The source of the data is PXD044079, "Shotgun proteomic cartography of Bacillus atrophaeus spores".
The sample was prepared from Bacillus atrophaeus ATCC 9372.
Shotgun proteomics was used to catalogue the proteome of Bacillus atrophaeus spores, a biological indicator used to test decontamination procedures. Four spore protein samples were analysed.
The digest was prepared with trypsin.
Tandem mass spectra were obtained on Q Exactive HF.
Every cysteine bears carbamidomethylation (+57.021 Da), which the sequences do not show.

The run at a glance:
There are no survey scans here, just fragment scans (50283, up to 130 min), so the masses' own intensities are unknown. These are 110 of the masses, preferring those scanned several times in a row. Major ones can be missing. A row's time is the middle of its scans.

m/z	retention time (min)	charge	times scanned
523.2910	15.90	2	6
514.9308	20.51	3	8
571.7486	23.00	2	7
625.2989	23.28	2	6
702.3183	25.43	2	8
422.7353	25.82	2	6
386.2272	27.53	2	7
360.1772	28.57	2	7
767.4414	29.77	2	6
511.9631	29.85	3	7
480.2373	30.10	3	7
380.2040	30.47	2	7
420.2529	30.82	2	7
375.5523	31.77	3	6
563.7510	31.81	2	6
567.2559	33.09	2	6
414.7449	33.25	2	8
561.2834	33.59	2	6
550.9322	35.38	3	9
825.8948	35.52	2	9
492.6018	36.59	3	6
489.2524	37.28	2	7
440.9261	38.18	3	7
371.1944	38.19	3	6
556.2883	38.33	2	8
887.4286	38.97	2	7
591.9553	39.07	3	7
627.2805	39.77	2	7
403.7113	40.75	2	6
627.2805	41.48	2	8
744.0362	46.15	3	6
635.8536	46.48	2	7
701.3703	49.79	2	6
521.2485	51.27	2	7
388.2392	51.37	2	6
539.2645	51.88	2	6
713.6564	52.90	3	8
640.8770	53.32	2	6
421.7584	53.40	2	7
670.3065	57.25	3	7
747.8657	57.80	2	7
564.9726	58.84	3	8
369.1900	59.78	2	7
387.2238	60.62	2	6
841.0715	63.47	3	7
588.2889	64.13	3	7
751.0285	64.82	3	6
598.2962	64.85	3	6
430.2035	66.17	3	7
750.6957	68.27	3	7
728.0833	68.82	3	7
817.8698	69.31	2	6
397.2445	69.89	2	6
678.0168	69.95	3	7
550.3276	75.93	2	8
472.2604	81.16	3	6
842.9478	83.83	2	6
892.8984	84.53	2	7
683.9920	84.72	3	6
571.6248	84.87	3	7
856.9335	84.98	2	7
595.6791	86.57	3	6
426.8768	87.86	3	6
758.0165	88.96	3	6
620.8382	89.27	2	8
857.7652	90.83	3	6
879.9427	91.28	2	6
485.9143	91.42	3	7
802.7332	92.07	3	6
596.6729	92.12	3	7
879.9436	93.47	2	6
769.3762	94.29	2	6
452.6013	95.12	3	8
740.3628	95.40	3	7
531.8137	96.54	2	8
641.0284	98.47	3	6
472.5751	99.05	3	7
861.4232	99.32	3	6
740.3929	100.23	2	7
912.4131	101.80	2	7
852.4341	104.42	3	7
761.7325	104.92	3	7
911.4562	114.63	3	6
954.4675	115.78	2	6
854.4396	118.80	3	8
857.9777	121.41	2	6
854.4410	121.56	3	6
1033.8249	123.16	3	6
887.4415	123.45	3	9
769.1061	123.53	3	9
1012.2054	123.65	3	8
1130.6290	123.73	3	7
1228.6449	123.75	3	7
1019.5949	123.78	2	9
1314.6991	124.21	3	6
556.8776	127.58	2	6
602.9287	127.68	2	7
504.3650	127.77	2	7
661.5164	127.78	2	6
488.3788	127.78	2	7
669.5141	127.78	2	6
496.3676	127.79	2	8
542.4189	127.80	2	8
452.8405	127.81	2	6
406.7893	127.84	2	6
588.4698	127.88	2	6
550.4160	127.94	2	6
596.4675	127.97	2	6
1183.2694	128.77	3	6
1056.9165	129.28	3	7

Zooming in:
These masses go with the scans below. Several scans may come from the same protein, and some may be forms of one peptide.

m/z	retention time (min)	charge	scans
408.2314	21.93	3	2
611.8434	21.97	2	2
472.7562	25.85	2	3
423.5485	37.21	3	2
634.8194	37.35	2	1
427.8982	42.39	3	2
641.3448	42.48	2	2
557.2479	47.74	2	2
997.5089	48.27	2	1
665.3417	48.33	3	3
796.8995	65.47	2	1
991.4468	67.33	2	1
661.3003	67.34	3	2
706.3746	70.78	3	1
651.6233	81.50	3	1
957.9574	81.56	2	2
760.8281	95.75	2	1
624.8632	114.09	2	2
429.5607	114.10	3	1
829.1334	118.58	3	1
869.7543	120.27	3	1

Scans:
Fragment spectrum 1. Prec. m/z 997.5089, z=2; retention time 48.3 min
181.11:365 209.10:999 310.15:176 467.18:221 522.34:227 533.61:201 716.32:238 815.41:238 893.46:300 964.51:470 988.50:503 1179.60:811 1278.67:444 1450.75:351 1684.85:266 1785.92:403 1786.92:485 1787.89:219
Match: HATSFTAVTNPTVNSYKR (prob. 90%)
Source protein: Glutamine synthetase (BATR1942_06540, A0ABM5LWZ5)
Explained peaks:
- 964.51: y8
- 1179.60: y10
- 1278.67: y11
- 1450.75: y13
- 1684.85: y15
- 1785.92: y16
- 893.46: y16^2
- 209.10: b2
- 310.15: b3
- 815.41: b8
- 181.11: a2
- 988.50: precursor-H2O^2
- 1786.92: y16+i

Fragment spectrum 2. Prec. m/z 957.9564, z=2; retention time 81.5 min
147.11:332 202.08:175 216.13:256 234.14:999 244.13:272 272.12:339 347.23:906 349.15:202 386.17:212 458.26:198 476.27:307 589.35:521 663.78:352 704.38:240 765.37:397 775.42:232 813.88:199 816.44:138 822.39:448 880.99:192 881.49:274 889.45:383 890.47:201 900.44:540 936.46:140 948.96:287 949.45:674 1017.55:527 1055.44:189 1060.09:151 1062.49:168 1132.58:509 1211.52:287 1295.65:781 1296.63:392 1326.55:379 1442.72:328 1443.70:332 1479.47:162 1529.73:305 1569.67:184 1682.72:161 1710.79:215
Match: DGVNSFYDKNADLELSK (prob. 99%)
Source protein: Glutamine synthetase (BATR1942_06540, A0ABM5LWZ5)
Explained peaks:
- 147.11: y1
- 234.14: y2
- 347.23: y3
- 476.27: y4
- 589.35: y5
- 704.38: y6
- 775.42: y7
- 889.45: y8
- 1017.55: y9
- 1132.58: y10
- 1295.65: y11
- 1442.72: y12
- 1529.73: y13
- 765.37: y13^2
- 822.39: y14^2
- 900.44: y16^2
- 272.12: b3
- 386.17: b4
- 1211.52: b11
- 1326.55: b12
- 663.78: b12^2
- 216.13: y2-H2O
- 458.26: y4-H2O
- 813.88: y14-NH3^2
- 244.13: a3
- 948.96: precursor-H2O^2
- 949.45: precursor-NH3^2
- 202.08: NS internal
- 349.15: NSF internal

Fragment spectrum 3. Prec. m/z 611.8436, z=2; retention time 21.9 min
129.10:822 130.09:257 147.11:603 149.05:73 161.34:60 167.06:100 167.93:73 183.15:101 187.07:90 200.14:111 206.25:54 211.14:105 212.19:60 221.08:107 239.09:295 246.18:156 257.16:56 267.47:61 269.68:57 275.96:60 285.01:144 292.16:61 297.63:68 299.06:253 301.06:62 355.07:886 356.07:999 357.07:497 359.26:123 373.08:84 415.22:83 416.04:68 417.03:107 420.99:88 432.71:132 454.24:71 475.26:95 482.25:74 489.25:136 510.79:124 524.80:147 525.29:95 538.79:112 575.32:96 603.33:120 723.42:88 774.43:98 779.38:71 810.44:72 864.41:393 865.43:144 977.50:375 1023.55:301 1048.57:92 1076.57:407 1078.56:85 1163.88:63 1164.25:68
Match: AKYTREDIVK (prob. 99%)
Source protein: Glutamine synthetase (BATR1942_06540, A0ABM5LWZ5)
Explained peaks:
- 147.11: y1
- 246.18: y2
- 359.26: y3
- 603.33: y5
- 1023.55: y8
- 200.14: b2
- 864.41: b7
- 432.71: b7^2
- 977.50: b8
- 489.25: b8^2
- 1076.57: b9
- 538.79: b9^2
- 129.10: y1-H2O
- 130.09: y1-NH3
- 1048.57: a9

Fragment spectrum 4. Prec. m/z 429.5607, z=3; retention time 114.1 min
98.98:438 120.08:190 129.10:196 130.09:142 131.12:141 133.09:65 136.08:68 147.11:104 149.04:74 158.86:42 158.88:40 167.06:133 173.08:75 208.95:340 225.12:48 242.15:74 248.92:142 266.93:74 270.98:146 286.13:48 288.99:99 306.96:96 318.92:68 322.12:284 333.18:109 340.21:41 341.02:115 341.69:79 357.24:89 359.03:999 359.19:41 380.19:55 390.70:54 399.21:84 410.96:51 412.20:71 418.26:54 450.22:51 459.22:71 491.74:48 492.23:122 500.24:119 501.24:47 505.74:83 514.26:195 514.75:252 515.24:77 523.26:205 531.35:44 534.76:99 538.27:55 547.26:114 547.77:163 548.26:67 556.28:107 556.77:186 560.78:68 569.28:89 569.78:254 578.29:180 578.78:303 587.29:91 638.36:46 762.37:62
Match: LQFTDILGTIK + a calcium ion in place of two protons (+37.947 Da) (site open) (prob. 90%)
Source protein: Glutamine synthetase (BATR1942_06540, A0ABM5LWZ5)
Explained peaks:
- 147.11: y1
- 418.26: y4
- 531.35: y5
- 399.21: y7^2
- 523.26: y9^2
- 587.29: y10^2
- 242.15: b2
- 129.10: y1-H2O
- 130.09: y1-NH3
- 390.70: y7-NH3^2
- 514.26: y9-H2O^2
- 514.75: y9-NH3^2
- 578.29: y10-H2O^2
- 578.78: y10-NH3^2
- 225.12: b2-NH3
- 120.08: F immonium

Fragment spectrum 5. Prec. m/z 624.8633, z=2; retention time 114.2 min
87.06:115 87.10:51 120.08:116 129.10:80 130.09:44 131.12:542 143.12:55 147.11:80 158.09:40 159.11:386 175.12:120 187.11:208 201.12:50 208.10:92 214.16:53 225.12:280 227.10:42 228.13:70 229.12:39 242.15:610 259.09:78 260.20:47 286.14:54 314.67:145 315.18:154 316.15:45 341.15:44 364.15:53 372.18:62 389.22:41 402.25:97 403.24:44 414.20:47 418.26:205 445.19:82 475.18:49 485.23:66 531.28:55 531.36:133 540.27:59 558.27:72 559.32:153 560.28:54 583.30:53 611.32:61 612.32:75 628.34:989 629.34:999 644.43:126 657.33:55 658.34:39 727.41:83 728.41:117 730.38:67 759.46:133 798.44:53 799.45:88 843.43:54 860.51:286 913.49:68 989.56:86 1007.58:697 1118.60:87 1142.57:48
Relative to scan 4, the neutral mass is about 37.95 Da lighter. The peaks in common include scan 4's b2, y1 and y4.
Match: LQFTDILGTIK (prob. 99%)
Source protein: Glutamine synthetase (BATR1942_06540, A0ABM5LWZ5)
Explained peaks:
- 147.11: y1
- 260.20: y2
- 418.26: y4
- 644.43: y6
- 759.46: y7
- 860.51: y8
- 1007.58: y9
- 242.15: b2
- 389.22: b3
- 129.10: y1-H2O
- 130.09: y1-NH3
- 989.56: y9-H2O
- 1118.60: y10-NH3
- 559.32: y10-H2O^2
- 225.12: b2-NH3
- 214.16: a2
- 364.15: FTD internal
- 120.08: F immonium
Likely interfering peptide: SVEELVADLNAVPENIR (3+), giving y1 175.12, b2 187.11, b3 316.15, y3 402.25, b4 445.19, b5 558.27, y5 628.34, y6 727.41, y7 798.44

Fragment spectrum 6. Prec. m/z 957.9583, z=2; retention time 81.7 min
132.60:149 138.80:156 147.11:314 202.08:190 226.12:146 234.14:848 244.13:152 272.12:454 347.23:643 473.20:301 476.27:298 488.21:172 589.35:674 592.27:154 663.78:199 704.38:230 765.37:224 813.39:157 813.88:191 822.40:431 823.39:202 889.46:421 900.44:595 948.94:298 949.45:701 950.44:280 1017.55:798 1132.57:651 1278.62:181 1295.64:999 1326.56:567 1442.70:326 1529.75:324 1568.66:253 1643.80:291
Same precursor as scan 2 and at about the same time. Recurring here: that scan's y9, y10, y11, y12, y13, y13^2, y14^2 and y16^2.
Match: DGVNSFYDKNADLELSK (prob. 99%)
Source protein: Glutamine synthetase (BATR1942_06540, A0ABM5LWZ5)
Explained peaks:
- 147.11: y1
- 234.14: y2
- 347.23: y3
- 476.27: y4
- 589.35: y5
- 704.38: y6
- 889.46: y8
- 1017.55: y9
- 1132.57: y10
- 1295.64: y11
- 1442.70: y12
- 1529.75: y13
- 765.37: y13^2
- 1643.80: y14
- 822.40: y14^2
- 900.44: y16^2
- 272.12: b3
- 473.20: b5
- 1326.56: b12
- 663.78: b12^2
- 1568.66: b14
- 1278.62: y11-NH3
- 813.39: y14-H2O^2
- 813.88: y14-NH3^2
- 244.13: a3
- 948.94: precursor-H2O^2
- 949.45: precursor-NH3^2
- 202.08: NS internal

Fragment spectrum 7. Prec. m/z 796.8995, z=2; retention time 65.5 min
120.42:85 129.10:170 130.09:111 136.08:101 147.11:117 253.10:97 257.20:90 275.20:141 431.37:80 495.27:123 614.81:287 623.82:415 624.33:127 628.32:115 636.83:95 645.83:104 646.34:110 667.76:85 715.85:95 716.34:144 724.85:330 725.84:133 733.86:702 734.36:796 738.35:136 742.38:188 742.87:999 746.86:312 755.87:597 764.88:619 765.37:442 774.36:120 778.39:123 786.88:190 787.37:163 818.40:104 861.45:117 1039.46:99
Match: no confident match

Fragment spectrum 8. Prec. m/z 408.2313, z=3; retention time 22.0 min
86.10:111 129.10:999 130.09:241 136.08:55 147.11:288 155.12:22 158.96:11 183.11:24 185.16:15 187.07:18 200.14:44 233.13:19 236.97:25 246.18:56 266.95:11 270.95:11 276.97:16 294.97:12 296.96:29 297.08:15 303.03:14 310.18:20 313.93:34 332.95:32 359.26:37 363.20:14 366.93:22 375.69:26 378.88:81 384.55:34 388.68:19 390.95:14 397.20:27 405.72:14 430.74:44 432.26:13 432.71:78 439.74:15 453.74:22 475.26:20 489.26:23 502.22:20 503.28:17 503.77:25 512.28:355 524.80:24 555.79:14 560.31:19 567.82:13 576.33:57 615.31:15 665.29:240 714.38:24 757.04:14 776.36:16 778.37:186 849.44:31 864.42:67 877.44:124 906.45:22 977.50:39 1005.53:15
Same neutral mass as scan 3, in a different charge state and at about the same time. Shared peaks include scan 3's b2, b7, b7^2, b8, y1, y2 and y3.
Match: AKYTREDIVK (prob. 99%)
Source protein: Glutamine synthetase (BATR1942_06540, A0ABM5LWZ5)
Explained peaks:
- 147.11: y1
- 246.18: y2
- 359.26: y3
- 430.74: y7^2
- 512.28: y8^2
- 576.33: y9^2
- 384.55: y9^3
- 200.14: b2
- 363.20: b3
- 864.42: b7
- 432.71: b7^2
- 977.50: b8
- 129.10: y1-H2O
- 130.09: y1-NH3
- 1005.53: y8-H2O
- 503.28: y8-H2O^2
- 567.82: y9-NH3^2
- 183.11: b2-NH3
- 502.22: TRED internal
- 86.10: L/I immonium
- 136.08: Y immonium

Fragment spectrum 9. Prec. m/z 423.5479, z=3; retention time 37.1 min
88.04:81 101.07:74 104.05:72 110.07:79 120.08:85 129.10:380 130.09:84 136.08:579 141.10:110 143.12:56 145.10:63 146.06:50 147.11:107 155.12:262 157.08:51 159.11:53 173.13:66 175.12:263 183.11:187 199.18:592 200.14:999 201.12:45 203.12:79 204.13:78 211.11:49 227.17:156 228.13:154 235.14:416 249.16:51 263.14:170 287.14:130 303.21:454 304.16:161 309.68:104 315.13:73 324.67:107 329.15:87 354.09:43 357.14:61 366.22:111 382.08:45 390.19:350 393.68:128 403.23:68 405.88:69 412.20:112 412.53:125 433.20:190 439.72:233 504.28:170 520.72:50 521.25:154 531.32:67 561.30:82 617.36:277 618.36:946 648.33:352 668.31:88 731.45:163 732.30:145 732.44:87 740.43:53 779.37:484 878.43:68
Match: NIYVMSKEER (prob. 99%)
Source protein: Glutamine synthetase (BATR1942_06540, A0ABM5LWZ5)
Explained peaks:
- 175.12: y1
- 304.16: y2
- 433.20: y3
- 561.30: y4
- 648.33: y5
- 324.67: y5^2
- 779.37: y6
- 390.19: y6^2
- 878.43: y7
- 439.72: y7^2
- 521.25: y8^2
- 228.13: b2
- 287.14: y2-NH3
- 211.11: b2-NH3
- 200.14: a2
- 104.05: M immonium
- 136.08: Y immonium

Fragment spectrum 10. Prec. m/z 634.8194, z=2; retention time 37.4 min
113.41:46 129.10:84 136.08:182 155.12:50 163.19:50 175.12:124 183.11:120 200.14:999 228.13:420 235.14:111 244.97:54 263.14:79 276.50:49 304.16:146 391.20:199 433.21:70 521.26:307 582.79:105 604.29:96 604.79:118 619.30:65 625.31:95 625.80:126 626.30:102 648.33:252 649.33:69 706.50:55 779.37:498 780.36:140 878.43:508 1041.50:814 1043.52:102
The same neutral mass as scan 9, in a different charge state and at about the same time. Shared peaks include scan 9's b2, y1, y2, y3, y5, y6, y7 and y8^2.
Match: NIYVMSKEER (prob. 99%)
Source protein: Glutamine synthetase (BATR1942_06540, A0ABM5LWZ5)
Explained peaks:
- 175.12: y1
- 304.16: y2
- 433.21: y3
- 648.33: y5
- 779.37: y6
- 878.43: y7
- 1041.50: y8
- 521.26: y8^2
- 228.13: b2
- 391.20: b3
- 604.29: b5-NH3
- 200.14: a2
- 625.80: precursor-H2O^2
- 626.30: precursor-NH3^2
- 235.14: YV-CO internal
- 263.14: YV internal
- 136.08: Y immonium

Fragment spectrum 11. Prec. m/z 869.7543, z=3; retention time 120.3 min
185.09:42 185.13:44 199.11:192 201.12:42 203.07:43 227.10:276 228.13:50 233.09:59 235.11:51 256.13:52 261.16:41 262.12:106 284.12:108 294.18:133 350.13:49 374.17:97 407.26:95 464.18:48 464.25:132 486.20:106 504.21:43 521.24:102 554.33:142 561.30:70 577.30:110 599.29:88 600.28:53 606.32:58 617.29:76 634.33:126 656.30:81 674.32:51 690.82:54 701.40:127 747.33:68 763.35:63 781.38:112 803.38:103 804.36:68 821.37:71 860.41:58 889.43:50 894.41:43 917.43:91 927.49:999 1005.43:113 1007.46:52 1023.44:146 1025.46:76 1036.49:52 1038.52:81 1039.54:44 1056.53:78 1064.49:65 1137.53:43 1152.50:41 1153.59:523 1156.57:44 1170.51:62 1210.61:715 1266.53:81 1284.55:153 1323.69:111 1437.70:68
Match: EMKDLGFSDFNLGPEPEFFLFK (prob. 99%)
Source protein: Glutamine synthetase (BATR1942_06540, A0ABM5LWZ5)
Explained peaks:
- 294.18: y2
- 407.26: y3
- 554.33: y4
- 701.40: y5
- 927.49: y7
- 464.25: y7^2
- 1056.53: y8
- 1153.59: y9
- 577.30: y9^2
- 1210.61: y10
- 1323.69: y11
- 504.21: b4
- 617.29: b5
- 674.32: b6
- 1023.44: b9
- 1170.51: b10
- 1284.55: b11
- 1038.52: y8-H2O
- 486.20: b4-H2O
- 599.29: b5-H2O
- 656.30: b6-H2O
- 803.38: b7-H2O
- 804.36: b7-NH3
- 1005.43: b9-H2O
- 1152.50: b10-H2O
- 1266.53: b11-H2O
- 233.09: a2
- 199.11: PE-CO internal
- 203.07: SD internal
- 227.10: PE internal
- 228.13: NL internal
- 235.11: FS internal
- 261.16: FL internal
- 262.12: FN internal
- 284.12: GPE internal
- 350.13: FSD internal
- 374.17: PEF internal
- 464.18: SDFN internal
- 521.24: PEFF internal
- 747.33: PEPEFF internal
- 781.38: PEFFLF internal

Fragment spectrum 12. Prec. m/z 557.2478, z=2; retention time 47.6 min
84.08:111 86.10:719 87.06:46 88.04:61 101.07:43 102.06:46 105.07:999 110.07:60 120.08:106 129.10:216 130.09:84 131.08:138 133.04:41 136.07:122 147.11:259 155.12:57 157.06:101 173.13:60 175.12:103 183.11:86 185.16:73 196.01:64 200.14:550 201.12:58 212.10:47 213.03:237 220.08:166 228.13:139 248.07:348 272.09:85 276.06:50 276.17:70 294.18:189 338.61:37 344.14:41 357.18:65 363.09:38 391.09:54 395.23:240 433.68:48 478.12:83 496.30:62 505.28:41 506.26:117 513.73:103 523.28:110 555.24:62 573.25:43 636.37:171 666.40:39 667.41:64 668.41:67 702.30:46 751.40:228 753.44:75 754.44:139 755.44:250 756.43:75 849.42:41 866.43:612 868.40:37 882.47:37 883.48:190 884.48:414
Match: SCDDIQTFK (prob. 99%)
Source protein: Glutamine synthetase (BATR1942_06540, A0ABM5LWZ5)
Explained peaks:
- 147.11: y1
- 294.18: y2
- 395.23: y3
- 523.28: y4
- 636.37: y5
- 751.40: y6
- 866.43: y7
- 513.73: y8^2
- 248.07: b2
- 363.09: b3
- 478.12: b4
- 129.10: y1-H2O
- 130.09: y1-NH3
- 276.17: y2-H2O
- 505.28: y4-H2O
- 506.26: y4-NH3
- 220.08: a2
- 344.14: DDI internal
- 357.18: DIQ internal
- 391.09: CDD internal
- 84.08: K-NH3 immonium
- 86.10: L/I immonium
- 88.04: D immonium
- 101.07: Q immonium
- 120.08: F immonium
- 133.04: C(cam) immonium

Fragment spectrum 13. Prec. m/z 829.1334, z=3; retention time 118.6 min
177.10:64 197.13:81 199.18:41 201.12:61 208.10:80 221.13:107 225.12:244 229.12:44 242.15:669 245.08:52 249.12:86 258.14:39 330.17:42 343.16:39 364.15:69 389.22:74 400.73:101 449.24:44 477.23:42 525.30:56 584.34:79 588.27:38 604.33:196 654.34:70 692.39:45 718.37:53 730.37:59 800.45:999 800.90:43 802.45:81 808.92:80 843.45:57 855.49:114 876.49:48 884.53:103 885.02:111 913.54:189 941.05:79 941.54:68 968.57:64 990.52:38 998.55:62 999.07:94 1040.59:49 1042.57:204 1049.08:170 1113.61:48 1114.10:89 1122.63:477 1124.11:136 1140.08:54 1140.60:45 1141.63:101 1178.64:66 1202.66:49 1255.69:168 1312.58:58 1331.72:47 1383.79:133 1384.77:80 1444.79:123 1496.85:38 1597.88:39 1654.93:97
Compared with scan 5, this peptide measures about 1236.67 Da heavier. Shared peaks include that scan's b2 and b3. Moved by the same mass: scan 5's y1 to 1383.79 (y12 here), y2 to 1496.85 (y13 here), y4 to 1654.93 (y15 here).
Match: LQFTDILGTIKNVEIPVSQLEK (prob. 99%)
Source protein: Glutamine synthetase (BATR1942_06540, A0ABM5LWZ5)
Explained peaks:
- 604.33: y5
- 800.45: y7
- 400.73: y7^2
- 913.54: y8
- 1042.57: y9
- 1141.63: y10
- 1255.69: y11
- 1383.79: y12
- 692.39: y12^2
- 1496.85: y13
- 1654.93: y15
- 884.53: y16^2
- 941.05: y17^2
- 998.55: y18^2
- 1122.63: y20^2
- 242.15: b2
- 389.22: b3
- 718.37: b6
- 941.54: b17^2
- 1049.08: b19^2
- 258.14: y2-H2O
- 1113.61: y20-H2O^2
- 1114.10: y20-NH3^2
- 225.12: b2-NH3
- 588.27: b5-NH3
- 1040.59: b19-NH3^2
- 197.13: PV internal
- 221.13: FT-CO internal
- 249.12: FT internal
- 330.17: TDI internal
- 343.16: NVE internal
- 364.15: FTD internal
- 525.30: PVSQL internal
- 654.34: PVSQLE internal

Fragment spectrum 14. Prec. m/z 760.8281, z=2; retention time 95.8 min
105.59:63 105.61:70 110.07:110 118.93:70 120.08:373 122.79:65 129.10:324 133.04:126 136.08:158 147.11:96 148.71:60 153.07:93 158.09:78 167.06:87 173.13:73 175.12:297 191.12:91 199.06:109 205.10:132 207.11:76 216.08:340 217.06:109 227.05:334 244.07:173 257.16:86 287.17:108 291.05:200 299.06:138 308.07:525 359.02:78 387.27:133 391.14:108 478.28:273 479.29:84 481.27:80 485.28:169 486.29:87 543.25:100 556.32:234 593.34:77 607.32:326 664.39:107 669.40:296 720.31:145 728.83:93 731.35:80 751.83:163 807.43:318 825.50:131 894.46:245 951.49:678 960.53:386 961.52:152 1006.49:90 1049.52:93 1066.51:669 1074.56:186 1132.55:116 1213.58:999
Match: CM[Oxidation]FDGSSIEGFVR (prob. 99%)
Source protein: Glutamine synthetase (BATR1942_06540, A0ABM5LWZ5)
Explained peaks:
- 175.12: y1
- 478.28: y4
- 607.32: y5
- 807.43: y7
- 894.46: y8
- 951.49: y9
- 1066.51: y10
- 1213.58: y11
- 308.07: b2
- 158.09: y1-NH3
- 257.16: y2-NH3
- 244.07: b2-CH4SO
- 391.14: b3-CH4SO
- 133.04: a1
- 728.83: precursor-CH4SO^2
- 751.83: precursor-H2O^2
- 205.10: GF internal
- 120.08: F immonium

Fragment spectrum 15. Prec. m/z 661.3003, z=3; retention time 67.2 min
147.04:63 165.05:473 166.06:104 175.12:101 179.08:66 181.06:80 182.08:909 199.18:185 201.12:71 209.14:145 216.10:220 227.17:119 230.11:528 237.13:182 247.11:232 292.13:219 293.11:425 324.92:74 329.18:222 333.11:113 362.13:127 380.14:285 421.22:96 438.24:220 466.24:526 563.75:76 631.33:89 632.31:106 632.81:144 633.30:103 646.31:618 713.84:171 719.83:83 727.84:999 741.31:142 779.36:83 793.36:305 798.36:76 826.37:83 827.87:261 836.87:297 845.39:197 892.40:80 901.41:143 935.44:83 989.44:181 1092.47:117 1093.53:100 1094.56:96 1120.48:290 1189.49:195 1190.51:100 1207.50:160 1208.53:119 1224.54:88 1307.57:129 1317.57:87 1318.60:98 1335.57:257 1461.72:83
Match: TQVHPWEREQYMSQY (prob. 99%)
Source protein: Glutamine synthetase (BATR1942_06540, A0ABM5LWZ5)
Explained peaks:
- 182.08: y1
- 230.11: b2
- 329.18: b3
- 466.24: b4
- 646.31: b10^2
- 727.84: b11^2
- 793.36: b12^2
- 836.87: b13^2
- 292.13: y2-H2O
- 293.11: y2-NH3
- 380.14: y3-NH3
- 827.87: b13-H2O^2
- 892.40: b14-NH3^2
- 438.24: a4
- 209.14: VH-CO internal
- 216.10: SQ internal
- 237.13: VH internal

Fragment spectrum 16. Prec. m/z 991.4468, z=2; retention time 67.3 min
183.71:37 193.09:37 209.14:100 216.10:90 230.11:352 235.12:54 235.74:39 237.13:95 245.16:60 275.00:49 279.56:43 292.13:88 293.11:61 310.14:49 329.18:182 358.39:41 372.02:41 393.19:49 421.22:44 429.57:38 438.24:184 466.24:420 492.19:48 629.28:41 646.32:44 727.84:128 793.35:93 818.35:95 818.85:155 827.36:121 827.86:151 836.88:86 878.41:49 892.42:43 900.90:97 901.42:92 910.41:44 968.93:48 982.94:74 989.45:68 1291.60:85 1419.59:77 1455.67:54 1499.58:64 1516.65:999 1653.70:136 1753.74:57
The same neutral mass as scan 15, in a different charge state and at about the same time. The peaks in common include that scan's b2, b3, b4, b10^2, b11^2, b12^2 and b13^2.
Match: TQVHPWEREQYMSQY (prob. 99%)
Source protein: Glutamine synthetase (BATR1942_06540, A0ABM5LWZ5)
Explained peaks:
- 310.14: y2
- 1419.59: y10
- 1516.65: y11
- 1653.70: y12
- 827.36: y12^2
- 230.11: b2
- 329.18: b3
- 466.24: b4
- 878.41: b7
- 1291.60: b10
- 646.32: b10^2
- 727.84: b11^2
- 793.35: b12^2
- 836.88: b13^2
- 900.90: b14^2
- 292.13: y2-H2O
- 293.11: y2-NH3
- 818.35: y12-H2O^2
- 818.85: y12-NH3^2
- 827.86: b13-H2O^2
- 438.24: a4
- 982.94: precursor-NH3^2
- 209.14: VH-CO internal
- 216.10: SQ internal
- 235.12: HP internal
- 237.13: VH internal

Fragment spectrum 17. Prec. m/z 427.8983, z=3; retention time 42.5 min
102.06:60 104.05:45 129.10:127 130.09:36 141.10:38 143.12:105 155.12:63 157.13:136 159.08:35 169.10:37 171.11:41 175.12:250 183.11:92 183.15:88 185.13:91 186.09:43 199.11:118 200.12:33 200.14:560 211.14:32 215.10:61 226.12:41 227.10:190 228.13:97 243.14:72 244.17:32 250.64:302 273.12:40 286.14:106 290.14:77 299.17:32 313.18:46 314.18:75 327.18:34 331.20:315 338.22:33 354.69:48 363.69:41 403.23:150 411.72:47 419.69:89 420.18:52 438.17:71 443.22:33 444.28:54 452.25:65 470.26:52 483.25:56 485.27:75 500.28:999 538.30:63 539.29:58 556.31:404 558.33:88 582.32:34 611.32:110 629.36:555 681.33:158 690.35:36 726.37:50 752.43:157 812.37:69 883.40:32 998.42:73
Match: NKLEAPEPIDR (prob. 99%)
Source protein: Glutamine synthetase (BATR1942_06540, A0ABM5LWZ5)
Explained peaks:
- 175.12: y1
- 290.14: y2
- 403.23: y3
- 500.28: y4
- 250.64: y4^2
- 726.37: y6
- 363.69: y6^2
- 243.14: b2
- 485.27: b4
- 556.31: b5
- 327.18: b6^2
- 273.12: y2-NH3
- 483.25: y4-NH3
- 611.32: y5-H2O
- 354.69: y6-H2O^2
- 226.12: b2-NH3
- 338.22: b3-H2O
- 538.30: b5-H2O
- 539.29: b5-NH3
- 102.06: E immonium
Likely interfering peptide: NIANLPSK (2+), giving b2 228.13, b3 299.17, y3 331.20, y4 444.28, y5 558.33, y6 629.36

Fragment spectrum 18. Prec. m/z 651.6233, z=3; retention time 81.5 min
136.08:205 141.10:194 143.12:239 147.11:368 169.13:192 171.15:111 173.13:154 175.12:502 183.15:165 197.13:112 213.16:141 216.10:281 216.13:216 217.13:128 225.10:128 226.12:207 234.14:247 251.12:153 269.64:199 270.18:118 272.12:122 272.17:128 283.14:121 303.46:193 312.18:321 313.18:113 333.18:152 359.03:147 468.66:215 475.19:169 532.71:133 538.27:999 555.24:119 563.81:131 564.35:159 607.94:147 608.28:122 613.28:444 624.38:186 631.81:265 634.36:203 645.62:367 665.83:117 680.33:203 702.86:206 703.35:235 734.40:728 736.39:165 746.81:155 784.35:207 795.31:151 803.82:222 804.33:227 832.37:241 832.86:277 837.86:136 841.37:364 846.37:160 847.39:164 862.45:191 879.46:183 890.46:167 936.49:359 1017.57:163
Match: DGVNSFYDKNADLELSK plus a calcium ion in place of two protons (+37.947 Da), site not determined (prob. 40%)
Source protein: Glutamine synthetase (BATR1942_06540, A0ABM5LWZ5), if the peptide is right
Explained peaks:
- 147.11: y1
- 234.14: y2
- 1017.57: y9
- 784.35: y13^2
- 841.37: y14^2
- 613.28: y16^3
- 272.12: b3
- 532.71: b9^2
- 803.82: b14^2
- 216.13: y2-H2O
- 832.37: y14-H2O^2
- 832.86: y14-NH3^2
- 795.31: b14-NH3^2
- 645.62: precursor-H2O^3
- 136.08: Y immonium

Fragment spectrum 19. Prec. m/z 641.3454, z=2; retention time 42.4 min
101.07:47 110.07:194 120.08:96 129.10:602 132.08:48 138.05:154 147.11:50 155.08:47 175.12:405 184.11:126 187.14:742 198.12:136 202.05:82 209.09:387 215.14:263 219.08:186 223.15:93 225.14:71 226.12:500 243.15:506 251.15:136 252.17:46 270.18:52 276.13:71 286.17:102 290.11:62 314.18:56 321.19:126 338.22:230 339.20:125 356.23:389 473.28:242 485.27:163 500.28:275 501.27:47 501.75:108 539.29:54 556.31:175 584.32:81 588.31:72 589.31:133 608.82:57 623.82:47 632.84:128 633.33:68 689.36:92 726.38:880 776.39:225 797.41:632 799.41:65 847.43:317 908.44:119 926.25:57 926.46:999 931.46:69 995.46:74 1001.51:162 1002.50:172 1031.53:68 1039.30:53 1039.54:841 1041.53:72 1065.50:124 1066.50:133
Same neutral mass as scan 17, at another charge and at about the same time. The peaks in common include that scan's b2, b4, b5, y1, y4 and y6.
Match: NKLEAPEPIDR (prob. 99%)
Source protein: Glutamine synthetase (BATR1942_06540, A0ABM5LWZ5)
Explained peaks:
- 175.12: y1
- 500.28: y4
- 726.38: y6
- 797.41: y7
- 926.46: y8
- 1039.54: y9
- 584.32: y10^2
- 243.15: b2
- 356.23: b3
- 485.27: b4
- 556.31: b5
- 908.44: y8-H2O
- 225.14: b2-H2O
- 226.12: b2-NH3
- 338.22: b3-H2O
- 339.20: b3-NH3
- 539.29: b5-NH3
Likely interfering peptide: TIAM[Oxidation]ASTDGIQR (2+), giving b2 215.14, b3 286.17, y4 473.28, y5 588.31, y6 689.36, y7 776.39, y8 847.43, y10 1065.50

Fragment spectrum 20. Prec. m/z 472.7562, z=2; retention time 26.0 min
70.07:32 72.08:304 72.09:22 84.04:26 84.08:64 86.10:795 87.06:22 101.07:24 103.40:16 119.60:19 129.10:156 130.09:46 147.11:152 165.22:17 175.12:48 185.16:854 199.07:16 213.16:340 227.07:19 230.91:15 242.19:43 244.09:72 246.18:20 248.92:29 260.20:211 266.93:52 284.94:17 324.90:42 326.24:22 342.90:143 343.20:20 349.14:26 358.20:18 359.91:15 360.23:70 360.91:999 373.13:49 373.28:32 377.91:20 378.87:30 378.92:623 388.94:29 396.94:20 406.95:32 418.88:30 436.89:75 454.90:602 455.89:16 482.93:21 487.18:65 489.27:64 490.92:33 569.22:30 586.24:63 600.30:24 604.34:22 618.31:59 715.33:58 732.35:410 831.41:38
Match: LVNEENVK (prob. 99%)
Source protein: Glutamine synthetase (BATR1942_06540, A0ABM5LWZ5)
Explained peaks:
- 147.11: y1
- 246.18: y2
- 360.23: y3
- 489.27: y4
- 618.31: y5
- 732.35: y6
- 831.41: y7
- 213.16: b2
- 129.10: y1-H2O
- 130.09: y1-NH3
- 343.20: y3-NH3
- 600.30: y5-H2O
- 715.33: y6-NH3
- 185.16: a2
- 244.09: NE internal
- 373.13: NEE internal
- 487.18: NEEN internal
- 72.08: V immonium
- 84.04: E-H2O immonium
- 84.08: K-NH3 immonium
- 86.10: L/I immonium
- 87.06: N immonium

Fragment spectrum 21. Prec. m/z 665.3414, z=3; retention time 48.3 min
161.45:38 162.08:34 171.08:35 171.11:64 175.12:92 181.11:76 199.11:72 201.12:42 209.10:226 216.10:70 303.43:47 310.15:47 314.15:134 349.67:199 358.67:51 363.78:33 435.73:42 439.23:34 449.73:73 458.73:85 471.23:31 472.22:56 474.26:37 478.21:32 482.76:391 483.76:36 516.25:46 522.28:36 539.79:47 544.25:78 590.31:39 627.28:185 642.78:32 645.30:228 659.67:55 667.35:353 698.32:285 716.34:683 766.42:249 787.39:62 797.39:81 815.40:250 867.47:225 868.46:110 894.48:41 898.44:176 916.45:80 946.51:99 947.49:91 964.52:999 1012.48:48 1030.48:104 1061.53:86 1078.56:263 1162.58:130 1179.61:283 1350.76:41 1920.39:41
Same neutral mass as scan 1, at another charge and at about the same time. The peaks in common include that scan's b2, b3, b8, y8 and y10.
Match: HATSFTAVTNPTVNSYKR (prob. 99%)
Source protein: Glutamine synthetase (BATR1942_06540, A0ABM5LWZ5)
Explained peaks:
- 175.12: y1
- 667.35: y5
- 766.42: y6
- 867.47: y7
- 964.52: y8
- 482.76: y8^2
- 1078.56: y9
- 539.79: y9^2
- 1179.61: y10
- 590.31: y10^2
- 209.10: b2
- 310.15: b3
- 544.25: b5
- 645.30: b6
- 716.34: b7
- 358.67: b7^2
- 815.40: b8
- 916.45: b9
- 458.73: b9^2
- 1030.48: b10
- 946.51: y8-H2O
- 947.49: y8-NH3
- 474.26: y8-NH3^2
- 1061.53: y9-NH3
- 1162.58: y10-NH3
- 627.28: b6-H2O
- 314.15: b6-H2O^2
- 698.32: b7-H2O
- 349.67: b7-H2O^2
- 797.39: b8-H2O
- 898.44: b9-H2O
- 449.73: b9-H2O^2
- 1012.48: b10-H2O
- 181.11: a2
- 516.25: a5
- 659.67: precursor-NH3^3
- 171.11: AV internal
- 199.11: PT internal
- 201.12: VT internal
- 216.10: TN internal

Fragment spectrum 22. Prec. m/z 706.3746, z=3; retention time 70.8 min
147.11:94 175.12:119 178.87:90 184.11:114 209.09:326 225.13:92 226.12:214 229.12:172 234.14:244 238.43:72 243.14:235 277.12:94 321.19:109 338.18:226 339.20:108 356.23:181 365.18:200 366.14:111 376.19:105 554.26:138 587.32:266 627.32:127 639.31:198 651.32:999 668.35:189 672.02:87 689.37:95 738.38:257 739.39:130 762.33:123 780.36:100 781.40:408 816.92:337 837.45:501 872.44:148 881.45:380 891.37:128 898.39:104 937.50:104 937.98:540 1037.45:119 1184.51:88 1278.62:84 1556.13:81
Relative to scan 17, this peptide measures about 835.43 Da heavier. Shared peaks include that scan's b2. Moved by the same mass, divided by the ion's charge: that scan's y4^2 to 668.35 (y11^2 here), y6^2 to 781.40 (y13^2 here).
Match: NKLEAPEPIDRNIYVMSK (prob. 99%)
Source protein: Glutamine synthetase (BATR1942_06540, A0ABM5LWZ5)
Explained peaks:
- 147.11: y1
- 234.14: y2
- 365.18: y3
- 627.32: y5
- 668.35: y11^2
- 781.40: y13^2
- 816.92: y14^2
- 881.45: y15^2
- 937.98: y16^2
- 243.14: b2
- 356.23: b3
- 689.37: b12^2
- 872.44: y15-H2O^2
- 225.13: b2-H2O
- 226.12: b2-NH3
- 339.20: b3-NH3
Likely interfering peptide: IDFEQEPPM[Oxidation]YK (2+), giving b2 229.12, b3 376.19, y4 554.26, y5 651.32, y6 780.36, y8 1037.45

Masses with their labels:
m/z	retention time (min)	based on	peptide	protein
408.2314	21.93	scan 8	AKYTREDIVK	Glutamine synthetase (A0ABM5LWZ5)
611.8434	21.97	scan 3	AKYTREDIVK	Glutamine synthetase (A0ABM5LWZ5)
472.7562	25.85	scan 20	LVNEENVK	Glutamine synthetase (A0ABM5LWZ5)
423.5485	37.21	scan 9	NIYVMSKEER	Glutamine synthetase (A0ABM5LWZ5)
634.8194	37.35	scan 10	NIYVMSKEER	Glutamine synthetase (A0ABM5LWZ5)
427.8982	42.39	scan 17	NKLEAPEPIDR	Glutamine synthetase (A0ABM5LWZ5)
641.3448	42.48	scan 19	NKLEAPEPIDR	Glutamine synthetase (A0ABM5LWZ5)
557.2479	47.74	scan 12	SCDDIQTFK	Glutamine synthetase (A0ABM5LWZ5)
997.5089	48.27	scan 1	HATSFTAVTNPTVNSYKR	Glutamine synthetase (A0ABM5LWZ5)
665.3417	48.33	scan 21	HATSFTAVTNPTVNSYKR	Glutamine synthetase (A0ABM5LWZ5)
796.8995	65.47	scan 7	no label	-
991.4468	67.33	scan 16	TQVHPWEREQYMSQY	Glutamine synthetase (A0ABM5LWZ5)
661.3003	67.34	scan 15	TQVHPWEREQYMSQY	Glutamine synthetase (A0ABM5LWZ5)
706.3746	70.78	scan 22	NKLEAPEPIDRNIYVMSK	Glutamine synthetase (A0ABM5LWZ5)
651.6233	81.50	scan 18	DGVNSFYDKNADLELSK, carrying a calcium ion in place of two protons (+37.947 Da) at an undetermined site (only a guess)	Glutamine synthetase (A0ABM5LWZ5), if the peptide is right
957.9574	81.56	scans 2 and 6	DGVNSFYDKNADLELSK	Glutamine synthetase (A0ABM5LWZ5)
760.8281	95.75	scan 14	CM[Oxidation]FDGSSIEGFVR	Glutamine synthetase (A0ABM5LWZ5)
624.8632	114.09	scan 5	LQFTDILGTIK	Glutamine synthetase (A0ABM5LWZ5)
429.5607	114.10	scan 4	LQFTDILGTIK + a calcium ion in place of two protons (+37.947 Da) (site open)	Glutamine synthetase (A0ABM5LWZ5)
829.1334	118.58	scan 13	LQFTDILGTIKNVEIPVSQLEK	Glutamine synthetase (A0ABM5LWZ5)
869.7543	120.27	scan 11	EMKDLGFSDFNLGPEPEFFLFK	Glutamine synthetase (A0ABM5LWZ5)

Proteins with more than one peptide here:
- Scans 1, 2, 3, 4, 5, 6, 8, 9, 10, 11, 12, 13, 14, 15, 16, 17, 19, 20, 21 and 22: 13 peptides of Glutamine synthetase (BATR1942_06540, A0ABM5LWZ5). These scans cover residues 2-19, 23-44, 50-62, 118-139, 207-215, 253-269, 281-298, 360-380 and 430-444 of its 444 residues. Scan 18 may belong here too.